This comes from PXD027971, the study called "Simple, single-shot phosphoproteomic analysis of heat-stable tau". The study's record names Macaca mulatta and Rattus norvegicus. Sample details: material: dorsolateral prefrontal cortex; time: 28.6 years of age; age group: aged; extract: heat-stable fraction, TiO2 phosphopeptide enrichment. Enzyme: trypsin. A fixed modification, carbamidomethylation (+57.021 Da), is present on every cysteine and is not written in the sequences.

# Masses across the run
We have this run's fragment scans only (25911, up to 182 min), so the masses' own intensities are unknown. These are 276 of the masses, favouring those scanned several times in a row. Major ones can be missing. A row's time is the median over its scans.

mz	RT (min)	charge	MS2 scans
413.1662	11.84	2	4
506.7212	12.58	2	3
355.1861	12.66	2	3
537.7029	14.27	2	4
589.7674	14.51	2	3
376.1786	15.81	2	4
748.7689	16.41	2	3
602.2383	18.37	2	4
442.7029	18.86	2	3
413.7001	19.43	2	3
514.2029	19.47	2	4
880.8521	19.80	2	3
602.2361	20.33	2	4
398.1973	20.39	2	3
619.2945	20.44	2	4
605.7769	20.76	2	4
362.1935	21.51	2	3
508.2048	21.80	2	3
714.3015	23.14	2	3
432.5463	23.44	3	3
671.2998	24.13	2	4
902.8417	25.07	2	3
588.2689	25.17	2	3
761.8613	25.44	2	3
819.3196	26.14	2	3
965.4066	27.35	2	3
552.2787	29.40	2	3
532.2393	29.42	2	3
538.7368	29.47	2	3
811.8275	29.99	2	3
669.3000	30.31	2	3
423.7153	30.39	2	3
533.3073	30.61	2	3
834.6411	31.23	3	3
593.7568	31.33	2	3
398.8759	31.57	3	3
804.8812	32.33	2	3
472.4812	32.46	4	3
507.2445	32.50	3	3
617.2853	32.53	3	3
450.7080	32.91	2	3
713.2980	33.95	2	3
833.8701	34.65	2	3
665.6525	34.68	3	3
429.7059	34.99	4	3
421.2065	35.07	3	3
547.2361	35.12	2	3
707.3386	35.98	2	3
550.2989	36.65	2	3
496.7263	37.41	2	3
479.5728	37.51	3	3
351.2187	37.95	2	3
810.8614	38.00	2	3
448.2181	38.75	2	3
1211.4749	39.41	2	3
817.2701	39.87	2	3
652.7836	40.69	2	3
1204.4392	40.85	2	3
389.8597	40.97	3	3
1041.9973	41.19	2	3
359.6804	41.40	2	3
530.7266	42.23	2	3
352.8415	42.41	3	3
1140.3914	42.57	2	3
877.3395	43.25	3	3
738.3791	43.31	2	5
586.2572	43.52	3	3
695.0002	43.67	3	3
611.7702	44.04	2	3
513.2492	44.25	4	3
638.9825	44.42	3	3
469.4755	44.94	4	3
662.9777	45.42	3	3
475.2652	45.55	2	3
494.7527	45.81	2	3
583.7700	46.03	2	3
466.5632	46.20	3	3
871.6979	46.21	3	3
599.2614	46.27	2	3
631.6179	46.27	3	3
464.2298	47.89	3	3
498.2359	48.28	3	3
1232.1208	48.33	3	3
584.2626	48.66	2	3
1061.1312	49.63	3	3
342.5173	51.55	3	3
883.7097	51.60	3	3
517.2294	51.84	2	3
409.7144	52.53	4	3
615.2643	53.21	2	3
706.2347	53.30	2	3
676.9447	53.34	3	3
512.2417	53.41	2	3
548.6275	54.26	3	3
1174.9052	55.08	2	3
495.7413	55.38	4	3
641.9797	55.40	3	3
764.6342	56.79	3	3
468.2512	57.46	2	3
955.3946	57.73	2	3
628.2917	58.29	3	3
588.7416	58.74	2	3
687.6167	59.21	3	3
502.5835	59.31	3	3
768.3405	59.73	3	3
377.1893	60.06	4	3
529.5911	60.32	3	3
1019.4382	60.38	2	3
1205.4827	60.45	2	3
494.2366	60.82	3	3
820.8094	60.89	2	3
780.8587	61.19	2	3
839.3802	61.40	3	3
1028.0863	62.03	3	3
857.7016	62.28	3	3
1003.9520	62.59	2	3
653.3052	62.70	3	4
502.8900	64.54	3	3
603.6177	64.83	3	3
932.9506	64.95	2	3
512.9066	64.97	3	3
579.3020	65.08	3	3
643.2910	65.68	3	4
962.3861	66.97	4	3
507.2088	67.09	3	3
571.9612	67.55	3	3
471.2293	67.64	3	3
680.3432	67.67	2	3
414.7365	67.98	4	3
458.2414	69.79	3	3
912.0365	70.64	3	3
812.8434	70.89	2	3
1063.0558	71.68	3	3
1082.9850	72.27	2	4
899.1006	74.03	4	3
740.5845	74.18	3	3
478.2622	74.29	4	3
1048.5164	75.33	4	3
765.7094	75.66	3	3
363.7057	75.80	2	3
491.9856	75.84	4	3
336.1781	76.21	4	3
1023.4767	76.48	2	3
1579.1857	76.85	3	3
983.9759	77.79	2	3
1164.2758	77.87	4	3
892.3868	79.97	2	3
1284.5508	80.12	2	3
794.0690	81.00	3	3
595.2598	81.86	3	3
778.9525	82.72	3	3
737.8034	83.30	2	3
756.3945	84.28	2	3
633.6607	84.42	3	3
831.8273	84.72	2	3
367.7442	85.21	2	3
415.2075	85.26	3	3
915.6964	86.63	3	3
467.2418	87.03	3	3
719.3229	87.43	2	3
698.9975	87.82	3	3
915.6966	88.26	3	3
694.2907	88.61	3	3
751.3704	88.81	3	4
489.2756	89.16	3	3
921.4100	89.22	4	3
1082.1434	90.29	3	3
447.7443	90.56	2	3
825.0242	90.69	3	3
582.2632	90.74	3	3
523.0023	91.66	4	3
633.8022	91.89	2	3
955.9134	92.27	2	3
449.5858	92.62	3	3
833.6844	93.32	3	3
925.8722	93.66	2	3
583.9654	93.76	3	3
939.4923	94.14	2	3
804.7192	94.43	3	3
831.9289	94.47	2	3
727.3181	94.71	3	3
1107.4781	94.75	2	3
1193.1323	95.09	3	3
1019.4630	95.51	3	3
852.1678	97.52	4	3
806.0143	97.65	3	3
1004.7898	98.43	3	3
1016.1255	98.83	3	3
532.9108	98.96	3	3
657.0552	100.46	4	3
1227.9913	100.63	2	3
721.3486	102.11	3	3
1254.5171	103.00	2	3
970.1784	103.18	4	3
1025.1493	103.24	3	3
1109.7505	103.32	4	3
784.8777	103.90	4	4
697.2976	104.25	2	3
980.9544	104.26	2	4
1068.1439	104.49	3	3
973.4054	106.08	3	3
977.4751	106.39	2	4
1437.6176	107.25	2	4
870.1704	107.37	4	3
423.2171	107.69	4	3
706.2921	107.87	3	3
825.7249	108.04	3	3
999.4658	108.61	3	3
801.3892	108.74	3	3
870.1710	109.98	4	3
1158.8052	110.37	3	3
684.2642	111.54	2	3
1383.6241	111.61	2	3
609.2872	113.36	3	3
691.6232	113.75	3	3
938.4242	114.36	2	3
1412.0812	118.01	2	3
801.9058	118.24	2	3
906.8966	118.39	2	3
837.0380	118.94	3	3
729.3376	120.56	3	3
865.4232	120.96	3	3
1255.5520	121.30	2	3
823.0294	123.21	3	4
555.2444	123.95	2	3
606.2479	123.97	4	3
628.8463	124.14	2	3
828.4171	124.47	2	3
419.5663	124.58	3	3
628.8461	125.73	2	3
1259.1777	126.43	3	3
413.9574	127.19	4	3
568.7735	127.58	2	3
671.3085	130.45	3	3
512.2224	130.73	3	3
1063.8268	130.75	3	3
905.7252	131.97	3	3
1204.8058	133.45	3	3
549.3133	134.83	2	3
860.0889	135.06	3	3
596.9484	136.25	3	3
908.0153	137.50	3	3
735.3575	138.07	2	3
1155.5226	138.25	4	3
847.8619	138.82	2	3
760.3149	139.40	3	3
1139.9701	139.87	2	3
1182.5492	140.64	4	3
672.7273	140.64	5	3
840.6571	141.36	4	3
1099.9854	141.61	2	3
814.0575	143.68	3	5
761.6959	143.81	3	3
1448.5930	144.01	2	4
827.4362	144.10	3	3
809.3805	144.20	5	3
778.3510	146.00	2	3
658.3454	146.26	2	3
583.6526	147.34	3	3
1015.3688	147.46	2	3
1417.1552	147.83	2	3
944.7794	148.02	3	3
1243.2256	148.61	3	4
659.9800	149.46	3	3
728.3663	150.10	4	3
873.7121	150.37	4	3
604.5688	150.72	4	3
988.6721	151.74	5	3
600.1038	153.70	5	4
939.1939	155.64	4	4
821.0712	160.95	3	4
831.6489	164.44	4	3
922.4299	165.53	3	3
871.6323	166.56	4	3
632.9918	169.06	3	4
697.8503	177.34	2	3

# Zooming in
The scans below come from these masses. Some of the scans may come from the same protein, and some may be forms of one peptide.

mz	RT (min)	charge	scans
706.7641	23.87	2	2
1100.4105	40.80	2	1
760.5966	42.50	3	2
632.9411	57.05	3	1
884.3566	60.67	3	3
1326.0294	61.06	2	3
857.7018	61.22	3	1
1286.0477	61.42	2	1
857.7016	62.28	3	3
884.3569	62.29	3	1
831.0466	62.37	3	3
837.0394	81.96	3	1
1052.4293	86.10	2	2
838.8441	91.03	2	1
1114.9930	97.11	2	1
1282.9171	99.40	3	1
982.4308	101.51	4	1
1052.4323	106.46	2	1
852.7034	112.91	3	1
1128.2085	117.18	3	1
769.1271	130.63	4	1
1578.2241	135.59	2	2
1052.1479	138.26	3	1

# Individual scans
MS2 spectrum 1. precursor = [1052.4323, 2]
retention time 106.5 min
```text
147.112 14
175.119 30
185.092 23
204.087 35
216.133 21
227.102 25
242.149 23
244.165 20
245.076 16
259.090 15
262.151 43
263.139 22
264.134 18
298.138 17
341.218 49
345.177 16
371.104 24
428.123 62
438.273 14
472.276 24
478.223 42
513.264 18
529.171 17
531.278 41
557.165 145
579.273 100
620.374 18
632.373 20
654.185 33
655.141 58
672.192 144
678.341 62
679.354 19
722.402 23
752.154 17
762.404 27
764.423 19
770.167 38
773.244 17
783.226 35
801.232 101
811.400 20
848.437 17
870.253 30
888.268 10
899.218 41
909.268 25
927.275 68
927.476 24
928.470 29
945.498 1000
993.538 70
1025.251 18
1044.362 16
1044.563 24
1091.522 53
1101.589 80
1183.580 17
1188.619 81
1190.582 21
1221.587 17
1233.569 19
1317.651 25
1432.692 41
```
Top hit: CTGS[Phospho]GEDESGVPGLVTSESR (prob. 75%); CT[Phospho]GSGEDESGVPGLVTSESR (prob. 20%)
These differ only in where the modification sits.
Peak labels for the leading candidate: 175.119 y1; 245.076 int ED; 262.151 y2; 478.223 y4; 579.273 y5; 678.341 y6; 848.437 y8; 927.476 y9-H2O; 928.470 y9-NH3; 945.498 y9; 1044.563 y10; 1101.589 y11; 1188.619 y12; 1317.651 y13; 1432.692 y14

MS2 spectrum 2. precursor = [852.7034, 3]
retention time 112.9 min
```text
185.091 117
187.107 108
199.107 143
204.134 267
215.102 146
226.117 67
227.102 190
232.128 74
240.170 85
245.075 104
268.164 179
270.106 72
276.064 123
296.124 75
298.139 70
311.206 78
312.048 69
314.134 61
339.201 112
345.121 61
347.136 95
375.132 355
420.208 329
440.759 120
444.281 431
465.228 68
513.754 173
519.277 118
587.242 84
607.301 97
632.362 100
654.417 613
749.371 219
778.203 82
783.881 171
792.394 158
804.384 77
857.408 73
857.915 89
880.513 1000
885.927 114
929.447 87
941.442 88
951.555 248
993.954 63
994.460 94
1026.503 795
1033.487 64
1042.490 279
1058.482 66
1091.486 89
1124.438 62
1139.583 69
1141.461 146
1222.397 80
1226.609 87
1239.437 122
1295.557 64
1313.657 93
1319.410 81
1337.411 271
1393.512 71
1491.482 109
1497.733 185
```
Top hit: VDCPSEGFS[Phospho]PSSSLPHCLVSEGK (prob. 90%)
Peak labels: 185.091 int PS; 187.107 a2; 204.134 y2; 215.102 b2; 276.064 int DC; 296.124 int PSE-H2O; 314.134 int PSE; 345.121 int CPS; 347.136 a3; 375.132 b3; 420.208 y4; 465.228 y8++; 513.754 y9++; 519.277 y5; 607.301 int PHCLV; 632.362 y6; 749.371 y14++; 783.881 y15-H3PO4++; 792.394 y7; 857.408 y16-H3PO4++; 857.915 y16-H3PO4++ 13C; 885.927 y17-H3PO4++; 929.447 y8; 993.954 y19-H3PO4++; 994.460 y19-H3PO4++ 13C; 1026.503 y9; 1042.490 y20-H3PO4++; 1091.486 y20++; 1139.583 y10; 1226.609 y11; 1313.657 y12; 1497.733 y14

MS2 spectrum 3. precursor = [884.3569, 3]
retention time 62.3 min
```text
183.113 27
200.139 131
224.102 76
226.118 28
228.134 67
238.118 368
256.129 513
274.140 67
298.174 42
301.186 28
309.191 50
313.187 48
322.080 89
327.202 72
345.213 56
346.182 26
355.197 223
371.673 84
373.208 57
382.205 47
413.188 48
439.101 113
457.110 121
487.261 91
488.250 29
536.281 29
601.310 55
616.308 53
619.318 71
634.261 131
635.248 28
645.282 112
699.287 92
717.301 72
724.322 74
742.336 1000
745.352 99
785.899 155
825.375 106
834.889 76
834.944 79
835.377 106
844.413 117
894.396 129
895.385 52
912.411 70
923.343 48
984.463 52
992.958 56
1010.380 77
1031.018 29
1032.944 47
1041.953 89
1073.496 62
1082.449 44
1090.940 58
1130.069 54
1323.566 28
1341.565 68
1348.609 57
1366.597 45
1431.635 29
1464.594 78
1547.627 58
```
Top hit: ATTVPGS[Phospho]PSKT[Phospho]PEEVST[Phospho]PPEEDR (prob. 60%); ATTVPGSPS[Phospho]KT[Phospho]PEEVST[Phospho]PPEEDR (prob. 15%); ATTVPGS[Phospho]PS[Phospho]KTPEEVST[Phospho]PPEEDR (prob. 10%)
These differ only in where the modification sits.
Peak labels for the leading candidate: 256.129 b3-H2O; 274.140 b3; 298.174 int TVP; 313.187 int PSK; 322.080 int PGS[Phospho]; 345.213 a4; 355.197 b4-H2O; 371.673 y6++; 373.208 b4; 413.188 y7-H3PO4++; 634.261 int PGS[Phospho]PSK; 645.282 y5; 724.322 y6-H2O; 742.336 y6; 825.375 y7-H3PO4; 912.411 y8-H3PO4; 923.343 y7; 1010.380 y8; 1090.940 y19-H3PO4++; 1464.594 y12; 1547.627 y13-H3PO4

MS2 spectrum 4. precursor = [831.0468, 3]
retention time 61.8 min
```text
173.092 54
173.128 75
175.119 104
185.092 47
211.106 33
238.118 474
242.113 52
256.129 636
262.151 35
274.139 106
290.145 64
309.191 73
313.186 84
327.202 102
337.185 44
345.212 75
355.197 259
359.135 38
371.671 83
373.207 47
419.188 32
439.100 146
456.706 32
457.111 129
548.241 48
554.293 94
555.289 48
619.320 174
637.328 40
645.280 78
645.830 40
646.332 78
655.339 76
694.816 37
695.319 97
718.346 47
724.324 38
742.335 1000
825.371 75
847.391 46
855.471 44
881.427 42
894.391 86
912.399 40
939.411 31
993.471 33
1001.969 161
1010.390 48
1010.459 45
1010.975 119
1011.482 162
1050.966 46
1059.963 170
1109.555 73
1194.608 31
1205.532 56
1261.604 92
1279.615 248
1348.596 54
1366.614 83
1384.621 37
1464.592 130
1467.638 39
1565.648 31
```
Top hit: ATTVPGSPSKTPEEVST[Phospho]PPEEDR (prob. 85%); ATTVPGSPSKTPEEVS[Phospho]TPPEEDR (prob. 10%)
These differ only in where the modification sits.
Peak labels for the leading candidate: 173.092 b2; 175.119 y1; 185.092 int SP; 242.113 int PGS; 256.129 b3-H2O; 274.139 b3; 290.145 y2; 309.191 int KTP-H2O; 313.186 int PSK; 327.202 int KTP; 345.212 a4; 355.197 b4-H2O; 371.671 y6++; 373.207 b4; 419.188 y3; 456.706 y8-H3PO4++; 554.293 int PGSPSK; 645.280 y5; 724.324 y6-H2O; 742.335 y6; 825.371 p-NH3+++; 912.399 y8-H3PO4; 939.411 y16++; 1010.390 y8; 1010.975 y19-H3PO4++; 1011.482 y19-H3PO4++ 13C; 1050.966 y19-H2O++; 1059.963 y19++; 1366.614 y12-H3PO4; 1464.592 y12

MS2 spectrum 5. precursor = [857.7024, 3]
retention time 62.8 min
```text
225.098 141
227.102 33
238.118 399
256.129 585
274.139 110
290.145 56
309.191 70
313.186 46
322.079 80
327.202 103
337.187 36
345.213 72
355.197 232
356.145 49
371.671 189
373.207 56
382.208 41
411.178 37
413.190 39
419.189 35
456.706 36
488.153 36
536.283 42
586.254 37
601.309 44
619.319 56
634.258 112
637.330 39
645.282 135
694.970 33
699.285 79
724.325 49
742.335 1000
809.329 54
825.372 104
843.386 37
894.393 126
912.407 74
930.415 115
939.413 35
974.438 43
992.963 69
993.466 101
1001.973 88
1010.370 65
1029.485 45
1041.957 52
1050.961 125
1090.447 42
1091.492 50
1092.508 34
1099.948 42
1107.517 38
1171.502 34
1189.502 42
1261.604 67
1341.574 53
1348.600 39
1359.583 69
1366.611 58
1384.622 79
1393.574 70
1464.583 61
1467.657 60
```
Relative to scan 4, this peptide measures about 79.97 Da heavier. Shared peaks include that scan's b3, b4, y2, y3, y5, y6, y6++ and y16++. Moved by the same mass, divided by the ion's charge: that scan's y19++ to 1099.948.
Top hit: ATTVPGS[Phospho]PSKT[Phospho]PEEVSTPPEEDR (prob. 55%); ATTVPGS[Phospho]PSKTPEEVST[Phospho]PPEEDR (prob. 25%); ATTVPGS[Phospho]PSKTPEEVS[Phospho]TPPEEDR (prob. 10%)
These differ only in where the modification sits.
Peak labels for the leading candidate: 227.102 int PE; 256.129 b3-H2O; 274.139 b3; 290.145 y2; 313.186 int PSK; 322.079 int PGS[Phospho]; 345.213 a4; 355.197 b4-H2O; 356.145 int PEE; 371.671 y6++; 373.207 b4; 413.190 y7-H2O++; 419.189 y3; 456.706 y8-H2O++; 634.258 b12-NH3++; 645.282 y5; 724.325 y6-H2O; 742.335 y6; 825.372 y7-H2O; 843.386 y7; 912.407 y8-H2O; 930.415 y8; 939.413 y16++; 1029.485 y9; 1050.961 y19-H3PO4++; 1099.948 y19++; 1366.611 y12-H2O; 1384.622 y12; 1467.657 y13-H3PO4

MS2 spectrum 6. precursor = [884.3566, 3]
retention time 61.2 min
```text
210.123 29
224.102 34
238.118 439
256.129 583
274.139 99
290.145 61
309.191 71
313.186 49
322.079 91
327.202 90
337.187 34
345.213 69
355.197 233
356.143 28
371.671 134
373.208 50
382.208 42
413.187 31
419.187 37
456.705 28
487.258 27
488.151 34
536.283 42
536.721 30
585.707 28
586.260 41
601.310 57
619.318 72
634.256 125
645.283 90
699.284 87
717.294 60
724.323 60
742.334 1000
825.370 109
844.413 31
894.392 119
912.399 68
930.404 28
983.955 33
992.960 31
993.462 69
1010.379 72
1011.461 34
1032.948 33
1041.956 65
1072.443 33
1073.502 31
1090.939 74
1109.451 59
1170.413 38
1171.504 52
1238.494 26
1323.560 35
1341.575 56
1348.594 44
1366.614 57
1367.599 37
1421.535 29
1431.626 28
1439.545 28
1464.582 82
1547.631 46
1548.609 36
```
Compared with scan 4, this peptide measures about 159.93 Da heavier. The peaks in common include that scan's b4, y2, y3, y5, y6, y6++, y8 and y12.
Top hit: ATTVPGS[Phospho]PSKT[Phospho]PEEVST[Phospho]PPEEDR (prob. 70%); ATTVPGS[Phospho]PS[Phospho]KTPEEVST[Phospho]PPEEDR (prob. 20%)
These differ only in where the modification sits.
Peak labels for the leading candidate: 256.129 b3-H2O; 274.139 b3; 290.145 y2; 313.186 int PSK; 322.079 int PGS[Phospho]; 345.213 a4; 355.197 b4-H2O; 356.143 int PEE; 371.671 y6++; 373.208 b4; 413.187 y7-H3PO4++; 419.187 y3; 456.705 y8-H3PO4++; 634.256 b12-NH3++; 645.283 y5; 724.323 y6-H2O; 742.334 y6; 825.370 y7-H3PO4; 912.399 y8-H3PO4; 930.404 y16-H3PO4++; 1010.379 y8; 1090.939 y19-H3PO4++; 1109.451 y9; 1238.494 y10; 1366.614 y12-H3PO4; 1464.582 y12; 1547.631 y13-H3PO4

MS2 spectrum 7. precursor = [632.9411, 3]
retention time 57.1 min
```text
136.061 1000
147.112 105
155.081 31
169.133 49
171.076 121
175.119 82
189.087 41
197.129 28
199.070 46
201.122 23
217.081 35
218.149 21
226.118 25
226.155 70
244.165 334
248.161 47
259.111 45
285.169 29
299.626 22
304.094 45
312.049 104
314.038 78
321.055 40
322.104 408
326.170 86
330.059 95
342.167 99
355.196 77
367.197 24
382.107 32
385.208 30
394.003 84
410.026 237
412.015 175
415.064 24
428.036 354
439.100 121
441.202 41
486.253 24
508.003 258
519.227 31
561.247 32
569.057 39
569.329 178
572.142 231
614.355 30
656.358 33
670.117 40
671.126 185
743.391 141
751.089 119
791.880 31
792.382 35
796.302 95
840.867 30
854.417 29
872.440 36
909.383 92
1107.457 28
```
Top hit: ESPCRDS[Phospho]LESSPVEPK (prob. 90%)
Peak labels: 147.112 y1; 189.087 a2; 199.070 b2-H2O; 217.081 b2; 226.155 y2-H2O; 244.165 y2; 285.169 y5++; 355.196 y3-H2O; 569.329 y5; 656.358 y6; 743.391 y7; 791.880 y14-H3PO4++; 792.382 y14-H3PO4++ 13C; 840.867 y14++; 854.417 y8-H2O; 872.440 y8

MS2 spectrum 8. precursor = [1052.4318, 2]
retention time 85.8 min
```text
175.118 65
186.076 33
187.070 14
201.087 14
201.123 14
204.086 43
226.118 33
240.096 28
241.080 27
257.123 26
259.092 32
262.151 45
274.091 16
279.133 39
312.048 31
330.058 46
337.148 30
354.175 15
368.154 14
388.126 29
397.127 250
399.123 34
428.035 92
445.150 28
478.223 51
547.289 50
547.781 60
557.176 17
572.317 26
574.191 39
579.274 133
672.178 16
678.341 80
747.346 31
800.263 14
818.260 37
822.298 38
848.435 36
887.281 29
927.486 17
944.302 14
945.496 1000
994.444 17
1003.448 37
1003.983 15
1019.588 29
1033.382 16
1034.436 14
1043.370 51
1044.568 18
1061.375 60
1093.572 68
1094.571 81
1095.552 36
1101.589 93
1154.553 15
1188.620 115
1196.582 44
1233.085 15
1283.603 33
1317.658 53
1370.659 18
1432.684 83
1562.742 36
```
Top hit: CTGS[Phospho]GEDESGVPGLVTSESR (prob. 75%); CT[Phospho]GSGEDESGVPGLVTSESR (prob. 20%)
These differ only in where the modification sits.
Peak labels for the leading candidate: 175.118 y1; 187.070 int GE; 201.123 int VT; 262.151 y2; 388.126 b4-H3PO4; 445.150 b5-H3PO4; 478.223 y4; 574.191 b6-H3PO4; 579.274 y5; 672.178 b6; 678.341 y6; 818.260 b8-H3PO4; 848.435 y8; 927.486 y9-H2O; 945.496 y9; 1003.448 p-H3PO4++; 1044.568 y10; 1061.375 b11-H3PO4; 1101.589 y11; 1188.620 y12; 1317.658 y13; 1432.684 y14

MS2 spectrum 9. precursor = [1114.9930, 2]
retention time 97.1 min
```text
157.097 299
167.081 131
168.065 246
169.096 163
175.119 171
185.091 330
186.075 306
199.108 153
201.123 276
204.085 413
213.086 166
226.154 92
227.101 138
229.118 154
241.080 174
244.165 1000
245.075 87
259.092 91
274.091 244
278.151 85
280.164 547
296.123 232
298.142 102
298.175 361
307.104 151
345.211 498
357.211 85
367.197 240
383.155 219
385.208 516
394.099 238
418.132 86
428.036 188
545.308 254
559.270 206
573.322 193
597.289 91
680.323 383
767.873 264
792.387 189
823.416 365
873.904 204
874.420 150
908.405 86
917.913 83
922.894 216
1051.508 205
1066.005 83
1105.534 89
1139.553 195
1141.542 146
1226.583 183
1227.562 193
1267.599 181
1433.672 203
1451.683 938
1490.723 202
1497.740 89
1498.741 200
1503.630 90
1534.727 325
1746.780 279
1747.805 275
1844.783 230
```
Top hit: SPLSPDT[Phospho]PSSEEVSYEVTPK (prob. 98%)
Peak labels: 157.097 a2; 167.081 b2-H2O; 185.091 b2; 199.108 int TP; 201.123 int LS; 213.086 int PD; 226.154 y2-H2O; 229.118 int EV; 241.080 int EE-H2O; 244.165 y2; 259.092 int EE; 280.164 b3-H2O; 298.175 b3; 345.211 y3; 357.211 a4; 367.197 b4-H2O; 385.208 b4; 394.099 int PDT[Phospho]; 573.322 y5; 597.289 b6; 680.323 b7-H3PO4; 823.416 y7; 873.904 y16-H3PO4++; 922.894 y16++; 1066.005 p-H3PO4++; 1267.599 y11; 1433.672 y13-H2O; 1451.683 y13; 1534.727 y14-H3PO4; 1844.783 y16

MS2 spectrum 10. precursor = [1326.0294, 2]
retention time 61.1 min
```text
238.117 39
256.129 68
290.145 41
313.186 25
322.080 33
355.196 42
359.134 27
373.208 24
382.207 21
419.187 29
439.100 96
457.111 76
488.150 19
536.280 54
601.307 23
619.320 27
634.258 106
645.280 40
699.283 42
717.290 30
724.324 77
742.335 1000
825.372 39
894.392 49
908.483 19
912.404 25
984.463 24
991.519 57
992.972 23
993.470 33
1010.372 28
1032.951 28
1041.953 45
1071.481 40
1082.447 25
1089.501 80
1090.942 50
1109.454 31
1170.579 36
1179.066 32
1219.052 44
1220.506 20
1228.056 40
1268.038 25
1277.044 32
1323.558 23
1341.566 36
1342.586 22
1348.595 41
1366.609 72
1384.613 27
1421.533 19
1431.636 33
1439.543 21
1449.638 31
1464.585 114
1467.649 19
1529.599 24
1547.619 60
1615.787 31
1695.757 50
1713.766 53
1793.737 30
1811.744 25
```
Against scan 4, this peptide measures about 159.93 Da heavier. The peaks in common include scan 4's b4, y2, y3, y5, y6, y8 and y12.
Top hit: ATTVPGS[Phospho]PSKT[Phospho]PEEVST[Phospho]PPEEDR (prob. 60%); ATTVPGSPS[Phospho]KT[Phospho]PEEVST[Phospho]PPEEDR (prob. 20%)
These differ only in where the modification sits.
Peak labels for the leading candidate: 256.129 b3-H2O; 290.145 y2; 313.186 int PSK; 322.080 int PGS[Phospho]; 355.196 b4-H2O; 373.208 b4; 419.187 y3; 634.258 b12-NH3++; 645.280 y5; 724.324 y6-H2O; 742.335 y6; 825.372 y7-H3PO4; 908.483 b10-H3PO4; 912.404 y8-H3PO4; 1010.372 y8; 1089.501 b11-H3PO4; 1090.942 y19-H3PO4++; 1109.454 y9; 1277.044 p-H3PO4++; 1366.609 y12-H3PO4; 1464.585 y12; 1547.619 y13-H3PO4; 1811.744 b17-H3PO4

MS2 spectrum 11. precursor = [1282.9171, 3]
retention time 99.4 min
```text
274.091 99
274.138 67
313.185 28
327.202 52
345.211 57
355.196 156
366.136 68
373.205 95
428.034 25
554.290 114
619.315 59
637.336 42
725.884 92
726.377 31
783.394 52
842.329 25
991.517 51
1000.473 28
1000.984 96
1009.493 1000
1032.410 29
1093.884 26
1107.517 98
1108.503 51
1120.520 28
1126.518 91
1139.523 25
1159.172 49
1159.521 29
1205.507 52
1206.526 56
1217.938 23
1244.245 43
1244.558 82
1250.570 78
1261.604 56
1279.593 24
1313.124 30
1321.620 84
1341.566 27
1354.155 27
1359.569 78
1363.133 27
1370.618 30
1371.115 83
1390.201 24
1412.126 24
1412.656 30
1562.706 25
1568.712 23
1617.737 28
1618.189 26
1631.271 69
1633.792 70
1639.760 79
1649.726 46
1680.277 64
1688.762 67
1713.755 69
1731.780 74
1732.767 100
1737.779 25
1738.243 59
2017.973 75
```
Top hit: ATTVPGSPSKT[Phospho]PEEVST[Phospho]PPEEDRLYLQTPTSSER (prob. 30%); ATTVPGS[Phospho]PSKTPEEVST[Phospho]PPEEDRLYLQTPTSSER (prob. 15%); ATTVPGSPSKT[Phospho]PEEVS[Phospho]TPPEEDRLYLQTPTSSER (prob. 5%)
These differ only in where the modification sits.
Peak labels for the leading candidate: 274.138 b3; 313.185 int PSK; 345.211 a4; 355.196 b4-H2O; 373.205 b4; 554.290 int PGSPSK; 725.884 y12++; 783.394 y13++; 1000.473 y17-H2O++; 1000.984 y17-NH3++; 1009.493 y17++; 1107.517 b11; 1321.620 y23-H3PO4++; 1370.618 y23++; 1371.115 y23++ 13C; 1412.126 y24-H3PO4++; 1568.712 y26++; 1688.762 y30-H3PO4++; 1731.780 b17-H3PO4; 1737.779 y30++; 2017.973 y17

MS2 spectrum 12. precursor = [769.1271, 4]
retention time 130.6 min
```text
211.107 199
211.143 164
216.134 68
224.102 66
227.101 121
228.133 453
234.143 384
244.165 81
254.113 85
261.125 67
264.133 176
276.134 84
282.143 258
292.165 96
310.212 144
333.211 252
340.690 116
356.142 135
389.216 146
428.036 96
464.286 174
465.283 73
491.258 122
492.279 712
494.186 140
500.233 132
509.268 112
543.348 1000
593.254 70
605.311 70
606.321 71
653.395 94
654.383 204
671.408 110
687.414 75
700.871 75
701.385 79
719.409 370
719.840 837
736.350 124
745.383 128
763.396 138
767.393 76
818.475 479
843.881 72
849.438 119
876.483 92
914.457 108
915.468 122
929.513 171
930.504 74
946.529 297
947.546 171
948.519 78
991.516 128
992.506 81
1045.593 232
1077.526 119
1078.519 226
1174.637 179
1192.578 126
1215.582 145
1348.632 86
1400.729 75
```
Top hit: VQPPSPLPSSIDSNSS[Phospho]PEEVQFQPIVSK (prob. 35%); VQPPSPLPSS[Phospho]IDSNSSPEEVQFQPIVSK (prob. 20%); VQPPSPLPSSIDS[Phospho]NSSPEEVQFQPIVSK (prob. 15%); VQPPSPLPSSIDSNS[Phospho]SPEEVQFQPIVSK (prob. 10%)
These differ only in where the modification sits.
Peak labels for the leading candidate: 211.107 b2-NH3; 211.143 int PL; 216.134 y2-H2O; 227.101 int PE; 228.133 b2; 234.143 y2; 264.133 int PPS-H2O; 276.134 int QF; 282.143 int PPS; 310.212 int PIV; 333.211 y3; 356.142 int PEE; 491.258 b5-H2O; 492.279 int PPSPL; 500.233 int PSSID; 509.268 b5; 543.348 y5; 606.321 b6; 653.395 y6-H2O; 654.383 y6-NH3; 671.408 y6; 700.871 y12++; 719.409 b7; 818.475 y7; 946.529 y8; 1045.593 y9; 1174.637 y10; 1400.729 y12

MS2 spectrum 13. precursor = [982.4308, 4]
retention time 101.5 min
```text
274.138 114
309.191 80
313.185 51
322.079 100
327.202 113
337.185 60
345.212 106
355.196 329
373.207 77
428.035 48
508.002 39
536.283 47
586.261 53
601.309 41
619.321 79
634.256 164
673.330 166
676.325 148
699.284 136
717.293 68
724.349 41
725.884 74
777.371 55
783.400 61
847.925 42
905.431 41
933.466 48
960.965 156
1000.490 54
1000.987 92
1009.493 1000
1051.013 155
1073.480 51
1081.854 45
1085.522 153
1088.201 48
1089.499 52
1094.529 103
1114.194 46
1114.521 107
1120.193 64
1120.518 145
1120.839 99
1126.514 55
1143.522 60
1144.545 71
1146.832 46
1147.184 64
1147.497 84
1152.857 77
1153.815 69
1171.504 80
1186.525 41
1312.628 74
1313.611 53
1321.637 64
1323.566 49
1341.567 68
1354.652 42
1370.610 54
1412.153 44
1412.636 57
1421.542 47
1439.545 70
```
Top hit: ATTVPGS[Phospho]PS[Phospho]KTPEEVST[Phospho]PPEEDRLYLQTPTSSER (prob. 80%); ATTVPGS[Phospho]PSKT[Phospho]PEEVS[Phospho]TPPEEDRLYLQTPTSSER (prob. 5%)
These differ only in where the modification sits.
Peak labels for the leading candidate: 274.138 b3; 309.191 int KTP-H2O; 322.079 int PGS[Phospho]; 327.202 int KTP; 345.212 a4; 355.196 b4-H2O; 373.207 b4; 634.256 b12-NH3++; 673.330 y17+++; 676.325 y6; 725.884 y12++; 777.371 y7; 783.400 y13++; 847.925 y14++; 905.431 y8; 960.965 y16++; 1000.987 y17-NH3++; 1009.493 y17++; 1051.013 y18-H3PO4++; 1089.499 b11-H3PO4; 1094.529 y19-H3PO4++; 1143.522 y19++; 1321.637 y23-H3PO4++; 1370.610 y23++; 1412.636 y24-NH3++

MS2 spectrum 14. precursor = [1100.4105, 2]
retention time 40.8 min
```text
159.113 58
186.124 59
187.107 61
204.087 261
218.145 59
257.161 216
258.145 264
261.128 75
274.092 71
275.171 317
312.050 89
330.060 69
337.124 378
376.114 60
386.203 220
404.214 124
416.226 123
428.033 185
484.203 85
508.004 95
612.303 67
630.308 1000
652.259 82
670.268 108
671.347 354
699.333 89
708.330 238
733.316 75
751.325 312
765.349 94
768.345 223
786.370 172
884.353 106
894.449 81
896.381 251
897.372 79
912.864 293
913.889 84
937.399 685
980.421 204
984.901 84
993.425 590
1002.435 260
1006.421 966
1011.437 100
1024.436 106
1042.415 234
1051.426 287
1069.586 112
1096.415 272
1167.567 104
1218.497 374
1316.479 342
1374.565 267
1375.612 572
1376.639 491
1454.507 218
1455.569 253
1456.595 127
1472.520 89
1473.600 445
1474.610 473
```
Top hit: SVYSDRGGDS[Phospho]PDSS[Phospho]PEEQK (prob. 95%)
Peak labels: 159.113 a2; 187.107 b2; 257.161 y2-H2O; 258.145 y2-NH3; 275.171 y2; 386.203 y3-H2O; 404.214 y3; 484.203 int PEEQ; 612.303 y5-H2O; 630.308 y5; 699.333 y6-H3PO4; 708.330 b6; 765.349 b7; 937.399 b9; 1006.421 b10-H3PO4; 1051.426 p-H3PO4++; 1096.415 y9; 1218.497 b12-H3PO4; 1316.479 b12; 1472.520 b14-H3PO4

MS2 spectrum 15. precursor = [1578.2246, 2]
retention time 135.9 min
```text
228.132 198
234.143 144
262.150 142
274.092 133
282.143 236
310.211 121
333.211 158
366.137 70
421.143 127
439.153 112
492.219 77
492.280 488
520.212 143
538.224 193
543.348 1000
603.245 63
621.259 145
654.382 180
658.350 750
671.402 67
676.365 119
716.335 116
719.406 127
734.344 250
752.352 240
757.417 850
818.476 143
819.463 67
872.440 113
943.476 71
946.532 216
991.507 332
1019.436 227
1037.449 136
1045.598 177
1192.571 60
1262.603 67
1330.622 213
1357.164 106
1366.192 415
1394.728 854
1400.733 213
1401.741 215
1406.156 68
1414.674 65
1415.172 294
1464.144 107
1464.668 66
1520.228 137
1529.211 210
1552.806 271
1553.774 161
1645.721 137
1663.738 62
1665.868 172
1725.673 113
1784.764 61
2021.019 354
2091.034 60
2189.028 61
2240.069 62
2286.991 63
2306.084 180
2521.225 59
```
Top hit: VQPPSPLPS[Phospho]SIDSNSS[Phospho]PEEVQFQPIVSK with an M+2 precursor (prob. 20%); VQPPSPLPSSIDSNS[Phospho]S[Phospho]PEEVQFQPIVSK with an M+2 precursor (prob. 20%); VQPPSPLPSSIDS[Phospho]NSS[Phospho]PEEVQFQPIVSK with an M+2 precursor (prob. 15%); VQPPSPLPSS[Phospho]IDSNSS[Phospho]PEEVQFQPIVSK with an M+2 precursor (prob. 15%)
These differ only in where the modification sits.
Peak labels for the leading candidate: 228.132 b2; 234.143 y2; 282.143 int PPS; 310.211 int PIV; 333.211 y3; 492.280 int PPSPL; 543.348 y5; 654.382 y6-NH3; 671.402 y6; 719.406 b7; 818.476 y7; 946.532 y8; 1045.598 y9; 1400.733 y12; 1401.741 y12 13C; 1414.674 y26-H3PO4++; 1415.172 y26-H3PO4++ 13C

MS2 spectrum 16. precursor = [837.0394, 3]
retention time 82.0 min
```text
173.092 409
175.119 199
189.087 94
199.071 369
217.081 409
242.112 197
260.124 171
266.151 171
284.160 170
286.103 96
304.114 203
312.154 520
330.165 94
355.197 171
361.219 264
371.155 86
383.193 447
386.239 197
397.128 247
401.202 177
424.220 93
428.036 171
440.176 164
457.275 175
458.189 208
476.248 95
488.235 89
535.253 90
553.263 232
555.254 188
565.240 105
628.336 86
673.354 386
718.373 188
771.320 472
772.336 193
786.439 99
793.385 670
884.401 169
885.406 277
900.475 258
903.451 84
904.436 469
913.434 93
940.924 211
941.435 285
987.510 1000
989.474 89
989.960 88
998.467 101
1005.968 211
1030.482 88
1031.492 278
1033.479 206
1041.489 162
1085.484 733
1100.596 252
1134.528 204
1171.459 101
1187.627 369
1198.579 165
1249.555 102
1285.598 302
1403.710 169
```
Top hit: ESLALQGS[Phospho]HEKDTEGEELDVSR (prob. 99%)
Peak labels: 175.119 y1; 189.087 a2; 199.071 b2-H2O; 217.081 b2; 312.154 b3-H2O; 330.165 b3; 361.219 y3; 383.193 b4-H2O; 401.202 b4; 476.248 y4; 718.373 y6; 885.406 y16-H3PO4++; 904.436 y8; 1005.968 y18-H3PO4++; 1033.479 y9; 1041.489 y19-H3PO4++; 1134.528 y10; 1249.555 y11

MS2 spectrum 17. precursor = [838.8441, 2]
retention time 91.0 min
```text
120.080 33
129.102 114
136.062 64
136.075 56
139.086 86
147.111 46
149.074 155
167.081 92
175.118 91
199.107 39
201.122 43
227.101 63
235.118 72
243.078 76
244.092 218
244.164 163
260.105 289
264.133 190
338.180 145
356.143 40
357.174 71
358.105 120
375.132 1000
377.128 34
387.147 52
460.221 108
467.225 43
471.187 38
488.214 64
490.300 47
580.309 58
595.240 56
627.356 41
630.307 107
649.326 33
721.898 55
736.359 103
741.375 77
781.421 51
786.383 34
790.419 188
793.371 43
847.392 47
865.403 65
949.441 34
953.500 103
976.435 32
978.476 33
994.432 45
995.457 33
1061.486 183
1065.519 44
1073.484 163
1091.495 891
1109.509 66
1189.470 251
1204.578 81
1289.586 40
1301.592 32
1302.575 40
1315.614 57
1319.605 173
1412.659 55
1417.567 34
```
Top hit: MQDLPEESS[Phospho]LEYR (prob. 70%); MQDLPEES[Phospho]SLEYR (prob. 30%)
These differ only in where the modification sits.
Peak labels for the leading candidate: 136.075 Imm-Y; 175.118 y1; 199.107 int PE-CO; 227.101 int PE; 243.078 b2-NH3; 244.092 int QD; 260.105 b2; 338.180 y2; 356.143 int PEE; 357.174 int QDL; 358.105 b3-NH3; 375.132 b3; 460.221 a4; 467.225 y3; 471.187 b4-NH3; 488.214 b4; 580.309 y4; 595.240 y9++; 649.326 y5-H3PO4; 736.359 y6-H3PO4; 865.403 y7-H3PO4; 1091.495 y9-H3PO4; 1189.470 y9; 1204.578 y10-H3PO4; 1319.605 y11-H3PO4

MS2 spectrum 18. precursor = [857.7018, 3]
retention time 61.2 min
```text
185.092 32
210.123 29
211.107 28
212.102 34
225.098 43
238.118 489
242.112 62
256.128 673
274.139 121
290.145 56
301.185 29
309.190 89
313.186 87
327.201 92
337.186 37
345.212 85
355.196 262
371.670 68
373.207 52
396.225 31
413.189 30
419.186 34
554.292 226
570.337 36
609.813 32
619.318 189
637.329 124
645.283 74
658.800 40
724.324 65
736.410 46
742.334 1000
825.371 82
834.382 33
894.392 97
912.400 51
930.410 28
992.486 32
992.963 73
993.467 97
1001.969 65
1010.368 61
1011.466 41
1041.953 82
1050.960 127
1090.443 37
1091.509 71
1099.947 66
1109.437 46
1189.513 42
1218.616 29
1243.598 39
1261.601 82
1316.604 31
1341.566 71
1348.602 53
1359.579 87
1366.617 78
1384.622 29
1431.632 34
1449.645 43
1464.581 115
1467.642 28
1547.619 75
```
Compared with scan 4, the neutral mass is about 79.97 Da heavier. Recurring here: scan 4's b4, y2, y3, y5, y6, y6++, y8 and y12. Shifted by that mass, divided by the ion's charge: that scan's y19++ to 1099.947.
Top hit: ATTVPGSPSKT[Phospho]PEEVST[Phospho]PPEEDR (prob. 50%); ATTVPGS[Phospho]PSKTPEEVST[Phospho]PPEEDR (prob. 25%); ATTVPGSPS[Phospho]KTPEEVST[Phospho]PPEEDR (prob. 20%)
These differ only in where the modification sits.
Peak labels for the leading candidate: 185.092 int SP; 242.112 int PGS; 256.128 b3-H2O; 274.139 b3; 290.145 y2; 313.186 int PSK; 345.212 a4; 355.196 b4-H2O; 371.670 y6++; 373.207 b4; 413.189 y7-H3PO4++; 419.186 y3; 554.292 int PGSPSK; 645.283 y5; 658.800 b13-NH3++; 724.324 y6-H2O; 742.334 y6; 825.371 y7-H3PO4; 912.400 y8-H3PO4; 930.410 y16-H3PO4++; 1010.368 y8; 1011.466 y9-H3PO4; 1050.960 y19-H3PO4++; 1099.947 y19++; 1109.437 y9; 1366.617 y12-H3PO4; 1464.581 y12; 1547.619 y13-H3PO4

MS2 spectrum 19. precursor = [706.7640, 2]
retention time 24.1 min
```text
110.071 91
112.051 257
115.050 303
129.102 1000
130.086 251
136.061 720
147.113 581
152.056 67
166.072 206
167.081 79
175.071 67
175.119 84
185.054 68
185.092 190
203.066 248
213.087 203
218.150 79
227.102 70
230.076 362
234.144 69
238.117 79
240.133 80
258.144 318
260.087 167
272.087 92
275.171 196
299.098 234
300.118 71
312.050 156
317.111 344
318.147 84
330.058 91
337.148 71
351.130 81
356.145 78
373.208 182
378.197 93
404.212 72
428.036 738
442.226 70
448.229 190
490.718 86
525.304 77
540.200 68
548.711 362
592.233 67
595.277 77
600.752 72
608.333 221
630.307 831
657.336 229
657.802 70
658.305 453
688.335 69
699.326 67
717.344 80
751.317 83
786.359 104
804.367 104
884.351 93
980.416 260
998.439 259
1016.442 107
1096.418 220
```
Against scan 14, this peptide measures about 787.29 Da lighter. Shared peaks include that scan's y2, y3, y5 and y9.
Top hit: GGDSPDSS[Phospho]PEEQK (prob. 55%); GGDSPDS[Phospho]SPEEQK (prob. 45%)
These differ only in where the modification sits.
Peak labels for the leading candidate: 115.050 b2; 129.102 y1-H2O; 130.086 y1-NH3; 147.113 y1; 230.076 b3; 258.144 y2-NH3; 260.087 int GDS; 275.171 y2; 299.098 b4-H2O; 300.118 int DSP; 317.111 b4; 356.145 int PEE; 404.212 y3; 540.200 y9-NH3++; 548.711 y9++; 592.233 y10++; 600.752 y11-H3PO4++; 630.307 y5; 699.326 y6-H3PO4; 786.359 y7-H3PO4; 998.439 y9-H3PO4; 1096.418 y9

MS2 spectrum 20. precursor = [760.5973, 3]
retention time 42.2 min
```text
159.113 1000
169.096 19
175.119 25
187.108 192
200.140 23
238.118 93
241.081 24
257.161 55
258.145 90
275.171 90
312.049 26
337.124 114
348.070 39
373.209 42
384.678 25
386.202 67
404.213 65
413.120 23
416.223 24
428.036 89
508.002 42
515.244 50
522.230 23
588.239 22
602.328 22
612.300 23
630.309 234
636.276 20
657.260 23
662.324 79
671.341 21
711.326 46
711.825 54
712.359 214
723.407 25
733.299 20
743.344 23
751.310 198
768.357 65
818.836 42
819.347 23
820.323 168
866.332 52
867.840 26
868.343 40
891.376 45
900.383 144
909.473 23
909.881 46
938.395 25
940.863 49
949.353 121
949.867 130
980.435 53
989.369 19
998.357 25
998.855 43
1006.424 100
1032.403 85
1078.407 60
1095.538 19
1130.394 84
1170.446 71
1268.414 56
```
Against scan 14, this peptide measures about 79.96 Da heavier. The peaks in common include that scan's b2, y2, y3 and y5.
Top hit: SVYSDRGGDS[Phospho]PDS[Phospho]S[Phospho]PEEQK (prob. 65%); SVYS[Phospho]DRGGDSPDS[Phospho]S[Phospho]PEEQK (prob. 15%)
These differ only in where the modification sits.
Peak labels for the leading candidate: 159.113 a2; 169.096 b2-H2O; 187.108 b2; 257.161 y2-H2O; 258.145 y2-NH3; 275.171 y2; 386.202 y3-H2O; 404.213 y3; 515.244 y4-H2O; 522.230 int YSDR; 612.300 y5-H2O; 630.309 y5; 866.332 y7-H3PO4; 998.357 y17-H3PO4++; 998.855 y17-H3PO4++ 13C; 1006.424 b10-H3PO4; 1078.407 y9-H3PO4

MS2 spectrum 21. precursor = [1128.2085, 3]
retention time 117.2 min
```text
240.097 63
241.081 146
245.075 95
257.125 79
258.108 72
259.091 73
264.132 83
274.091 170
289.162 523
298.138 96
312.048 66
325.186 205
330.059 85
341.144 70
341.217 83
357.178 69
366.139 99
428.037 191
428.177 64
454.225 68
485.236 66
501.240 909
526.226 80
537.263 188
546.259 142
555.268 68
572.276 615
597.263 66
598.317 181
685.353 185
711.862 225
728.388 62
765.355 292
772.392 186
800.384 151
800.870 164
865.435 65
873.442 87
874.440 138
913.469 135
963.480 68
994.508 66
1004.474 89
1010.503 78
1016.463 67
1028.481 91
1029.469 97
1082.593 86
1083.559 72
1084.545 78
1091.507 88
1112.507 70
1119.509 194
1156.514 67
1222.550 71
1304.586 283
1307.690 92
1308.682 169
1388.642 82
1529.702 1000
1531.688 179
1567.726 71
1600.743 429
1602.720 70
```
Top hit: VEQQLSDLDTPVQETVAPQGQDMTSIAPDNR (prob. 99%)
Peak labels: 240.097 int EQ-H2O; 257.125 int QQ; 258.108 int EQ; 289.162 y2; 325.186 int PVQ; 357.178 b3; 485.236 b4; 501.240 y4; 526.226 int PQGQD; 572.276 y5; 598.317 b5; 685.353 b6; 765.355 y14++; 772.392 y7; 800.384 b7; 800.870 y15++; 873.442 y8; 913.469 b8; 1004.474 y9; 1028.481 b9; 1029.469 y19++; 1112.507 b10-NH3; 1119.509 y10; 1304.586 y12; 1529.702 y14; 1600.743 y15

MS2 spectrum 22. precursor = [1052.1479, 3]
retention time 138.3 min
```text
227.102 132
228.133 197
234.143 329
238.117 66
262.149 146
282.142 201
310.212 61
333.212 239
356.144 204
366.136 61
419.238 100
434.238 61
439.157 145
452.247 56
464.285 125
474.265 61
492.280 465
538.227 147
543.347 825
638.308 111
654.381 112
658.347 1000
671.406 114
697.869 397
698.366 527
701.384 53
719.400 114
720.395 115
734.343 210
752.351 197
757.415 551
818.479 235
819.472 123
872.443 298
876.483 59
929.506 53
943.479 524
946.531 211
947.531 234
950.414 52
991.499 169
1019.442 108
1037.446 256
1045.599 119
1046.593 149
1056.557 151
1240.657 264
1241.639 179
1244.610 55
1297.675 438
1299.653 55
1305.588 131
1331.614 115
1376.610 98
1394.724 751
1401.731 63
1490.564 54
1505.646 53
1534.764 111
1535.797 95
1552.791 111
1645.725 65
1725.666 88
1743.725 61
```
Top hit: ENGHVTISES[Phospho]PEELGTPGPSLADVPGLESR (prob. 35%); VQPPSPLPSSIDSNS[Phospho]S[Phospho]PEEVQFQPIVSK with an M+1 precursor (prob. 15%); VQPPSPLPSS[Phospho]IDSNSS[Phospho]PEEVQFQPIVSK with an M+1 precursor (prob. 10%); VQPPSPLPSSIDS[Phospho]NSS[Phospho]PEEVQFQPIVSK with an M+1 precursor (prob. 5%)
Peak labels for the leading candidate: 227.102 int PE; 262.149 y2; 356.144 int PEE; 452.247 int PGPSL; 658.347 y6; 697.869 y14++; 698.366 y14++ 13C; 734.343 b7-NH3; 757.415 y7; 872.443 y8; 943.479 y9; 950.414 b9-NH3; 1056.557 y10; 1240.657 y12; 1297.675 y13; 1394.724 y14; 1534.764 y16-H2O; 1552.791 y16

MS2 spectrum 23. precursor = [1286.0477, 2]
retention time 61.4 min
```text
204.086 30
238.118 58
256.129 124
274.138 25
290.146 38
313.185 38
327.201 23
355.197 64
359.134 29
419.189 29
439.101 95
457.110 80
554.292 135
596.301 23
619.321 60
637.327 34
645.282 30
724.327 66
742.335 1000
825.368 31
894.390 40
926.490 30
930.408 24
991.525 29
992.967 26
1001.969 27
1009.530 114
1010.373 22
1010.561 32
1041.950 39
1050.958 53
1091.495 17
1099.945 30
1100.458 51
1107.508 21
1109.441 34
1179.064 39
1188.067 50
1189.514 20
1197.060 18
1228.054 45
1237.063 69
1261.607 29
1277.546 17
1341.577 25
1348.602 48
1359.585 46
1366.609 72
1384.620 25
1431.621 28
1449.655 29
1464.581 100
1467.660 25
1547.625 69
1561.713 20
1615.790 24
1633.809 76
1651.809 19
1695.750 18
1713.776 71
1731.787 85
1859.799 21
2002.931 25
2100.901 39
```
Compared with scan 4, the neutral mass is about 79.96 Da heavier. The peaks in common include scan 4's b3, y2, y3, y5, y6, y8 and y12. Shifted by that mass, divided by the ion's charge: that scan's y19++ to 1099.945.
Top hit: ATTVPGSPSKT[Phospho]PEEVST[Phospho]PPEEDR (prob. 90%); ATTVPGSPS[Phospho]KTPEEVST[Phospho]PPEEDR (prob. 5%)
These differ only in where the modification sits.
Peak labels for the leading candidate: 256.129 b3-H2O; 274.138 b3; 290.146 y2; 313.185 int PSK; 355.197 b4-H2O; 419.189 y3; 554.292 int PGSPSK; 596.301 b7-H2O; 645.282 y5; 724.327 y6-H2O; 742.335 y6; 825.368 y7-H3PO4; 926.490 b10; 930.408 y16-H3PO4++; 1009.530 b11-H3PO4; 1010.373 y8; 1050.958 y19-H3PO4++; 1099.945 y19++; 1107.508 b11; 1109.441 y9; 1237.063 p-H3PO4++; 1277.546 p-NH3++; 1366.609 y12-H3PO4; 1464.581 y12; 1547.625 y13-H3PO4; 1561.713 b15; 1731.787 b17-H3PO4; 1859.799 y16-H3PO4; 2100.901 y19-H3PO4

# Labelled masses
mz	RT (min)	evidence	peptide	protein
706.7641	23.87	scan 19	GGDSPDSS[Phospho]PEEQK (site uncertain)	ANK2
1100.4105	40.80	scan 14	SVYSDRGGDS[Phospho]PDSS[Phospho]PEEQK	ANK2
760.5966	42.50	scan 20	SVYSDRGGDS[Phospho]PDS[Phospho]S[Phospho]PEEQK (uncertain)	ANK2, if the peptide is right
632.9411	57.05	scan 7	ESPCRDS[Phospho]LESSPVEPK	ANK2
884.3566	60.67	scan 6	ATTVPGS[Phospho]PSKT[Phospho]PEEVST[Phospho]PPEEDR (site uncertain)	ANK2
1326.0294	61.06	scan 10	ATTVPGS[Phospho]PSKT[Phospho]PEEVST[Phospho]PPEEDR (site uncertain)	ANK2
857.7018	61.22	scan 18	ATTVPGSPSKT[Phospho]PEEVST[Phospho]PPEEDR (site uncertain)	ANK2
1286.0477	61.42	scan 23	ATTVPGSPSKT[Phospho]PEEVST[Phospho]PPEEDR (site uncertain)	ANK2
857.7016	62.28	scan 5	ATTVPGS[Phospho]PSKT[Phospho]PEEVSTPPEEDR (site uncertain)	ANK2
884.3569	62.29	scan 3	ATTVPGS[Phospho]PSKT[Phospho]PEEVST[Phospho]PPEEDR (site uncertain)	ANK2
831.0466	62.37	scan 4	ATTVPGSPSKTPEEVST[Phospho]PPEEDR (site uncertain)	ANK2
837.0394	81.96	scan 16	ESLALQGS[Phospho]HEKDTEGEELDVSR	ANK2
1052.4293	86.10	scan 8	CTGS[Phospho]GEDESGVPGLVTSESR (site uncertain)	ANK2
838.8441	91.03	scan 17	MQDLPEESS[Phospho]LEYR (site uncertain)	ANK2
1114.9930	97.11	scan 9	SPLSPDT[Phospho]PSSEEVSYEVTPK	ANK2
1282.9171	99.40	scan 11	ATTVPGSPSKT[Phospho]PEEVST[Phospho]PPEEDRLYLQTPTSSER (only a guess)	ANK2, if the peptide is right
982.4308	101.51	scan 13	ATTVPGS[Phospho]PS[Phospho]KTPEEVST[Phospho]PPEEDRLYLQTPTSSER (site uncertain)	ANK2
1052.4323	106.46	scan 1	CTGS[Phospho]GEDESGVPGLVTSESR (site uncertain)	ANK2
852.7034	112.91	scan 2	VDCPSEGFS[Phospho]PSSSLPHCLVSEGK	ANK2
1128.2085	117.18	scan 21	VEQQLSDLDTPVQETVAPQGQDMTSIAPDNR	ANK2
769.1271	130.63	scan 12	VQPPSPLPSSIDSNSS[Phospho]PEEVQFQPIVSK (only a guess)	ANK2, if the peptide is right
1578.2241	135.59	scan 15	VQPPSPLPS[Phospho]SIDSNSS[Phospho]PEEVQFQPIVSK with an M+2 precursor (only a guess)	ANK2, if the peptide is right
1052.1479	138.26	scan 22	ENGHVTISES[Phospho]PEELGTPGPSLADVPGLESR (only a guess)	RTN1, if the peptide is right

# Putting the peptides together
- Scans 1, 2, 3, 4, 5, 6, 7, 8, 9, 10, 13, 14, 16, 17, 18, 19, 21 and 23: 11 peptides of Ankyrin 2 (ANK2, F7H4E8). These scans cover residues 2458-2473, 2530-2549, 2635-2654, 2806-2827, 2833-2855, 3260-3278, 3353-3383, 3753-3765 and 3783-3816 of its 4045 residues. Scans 11, 12, 15 and 20 may belong here too.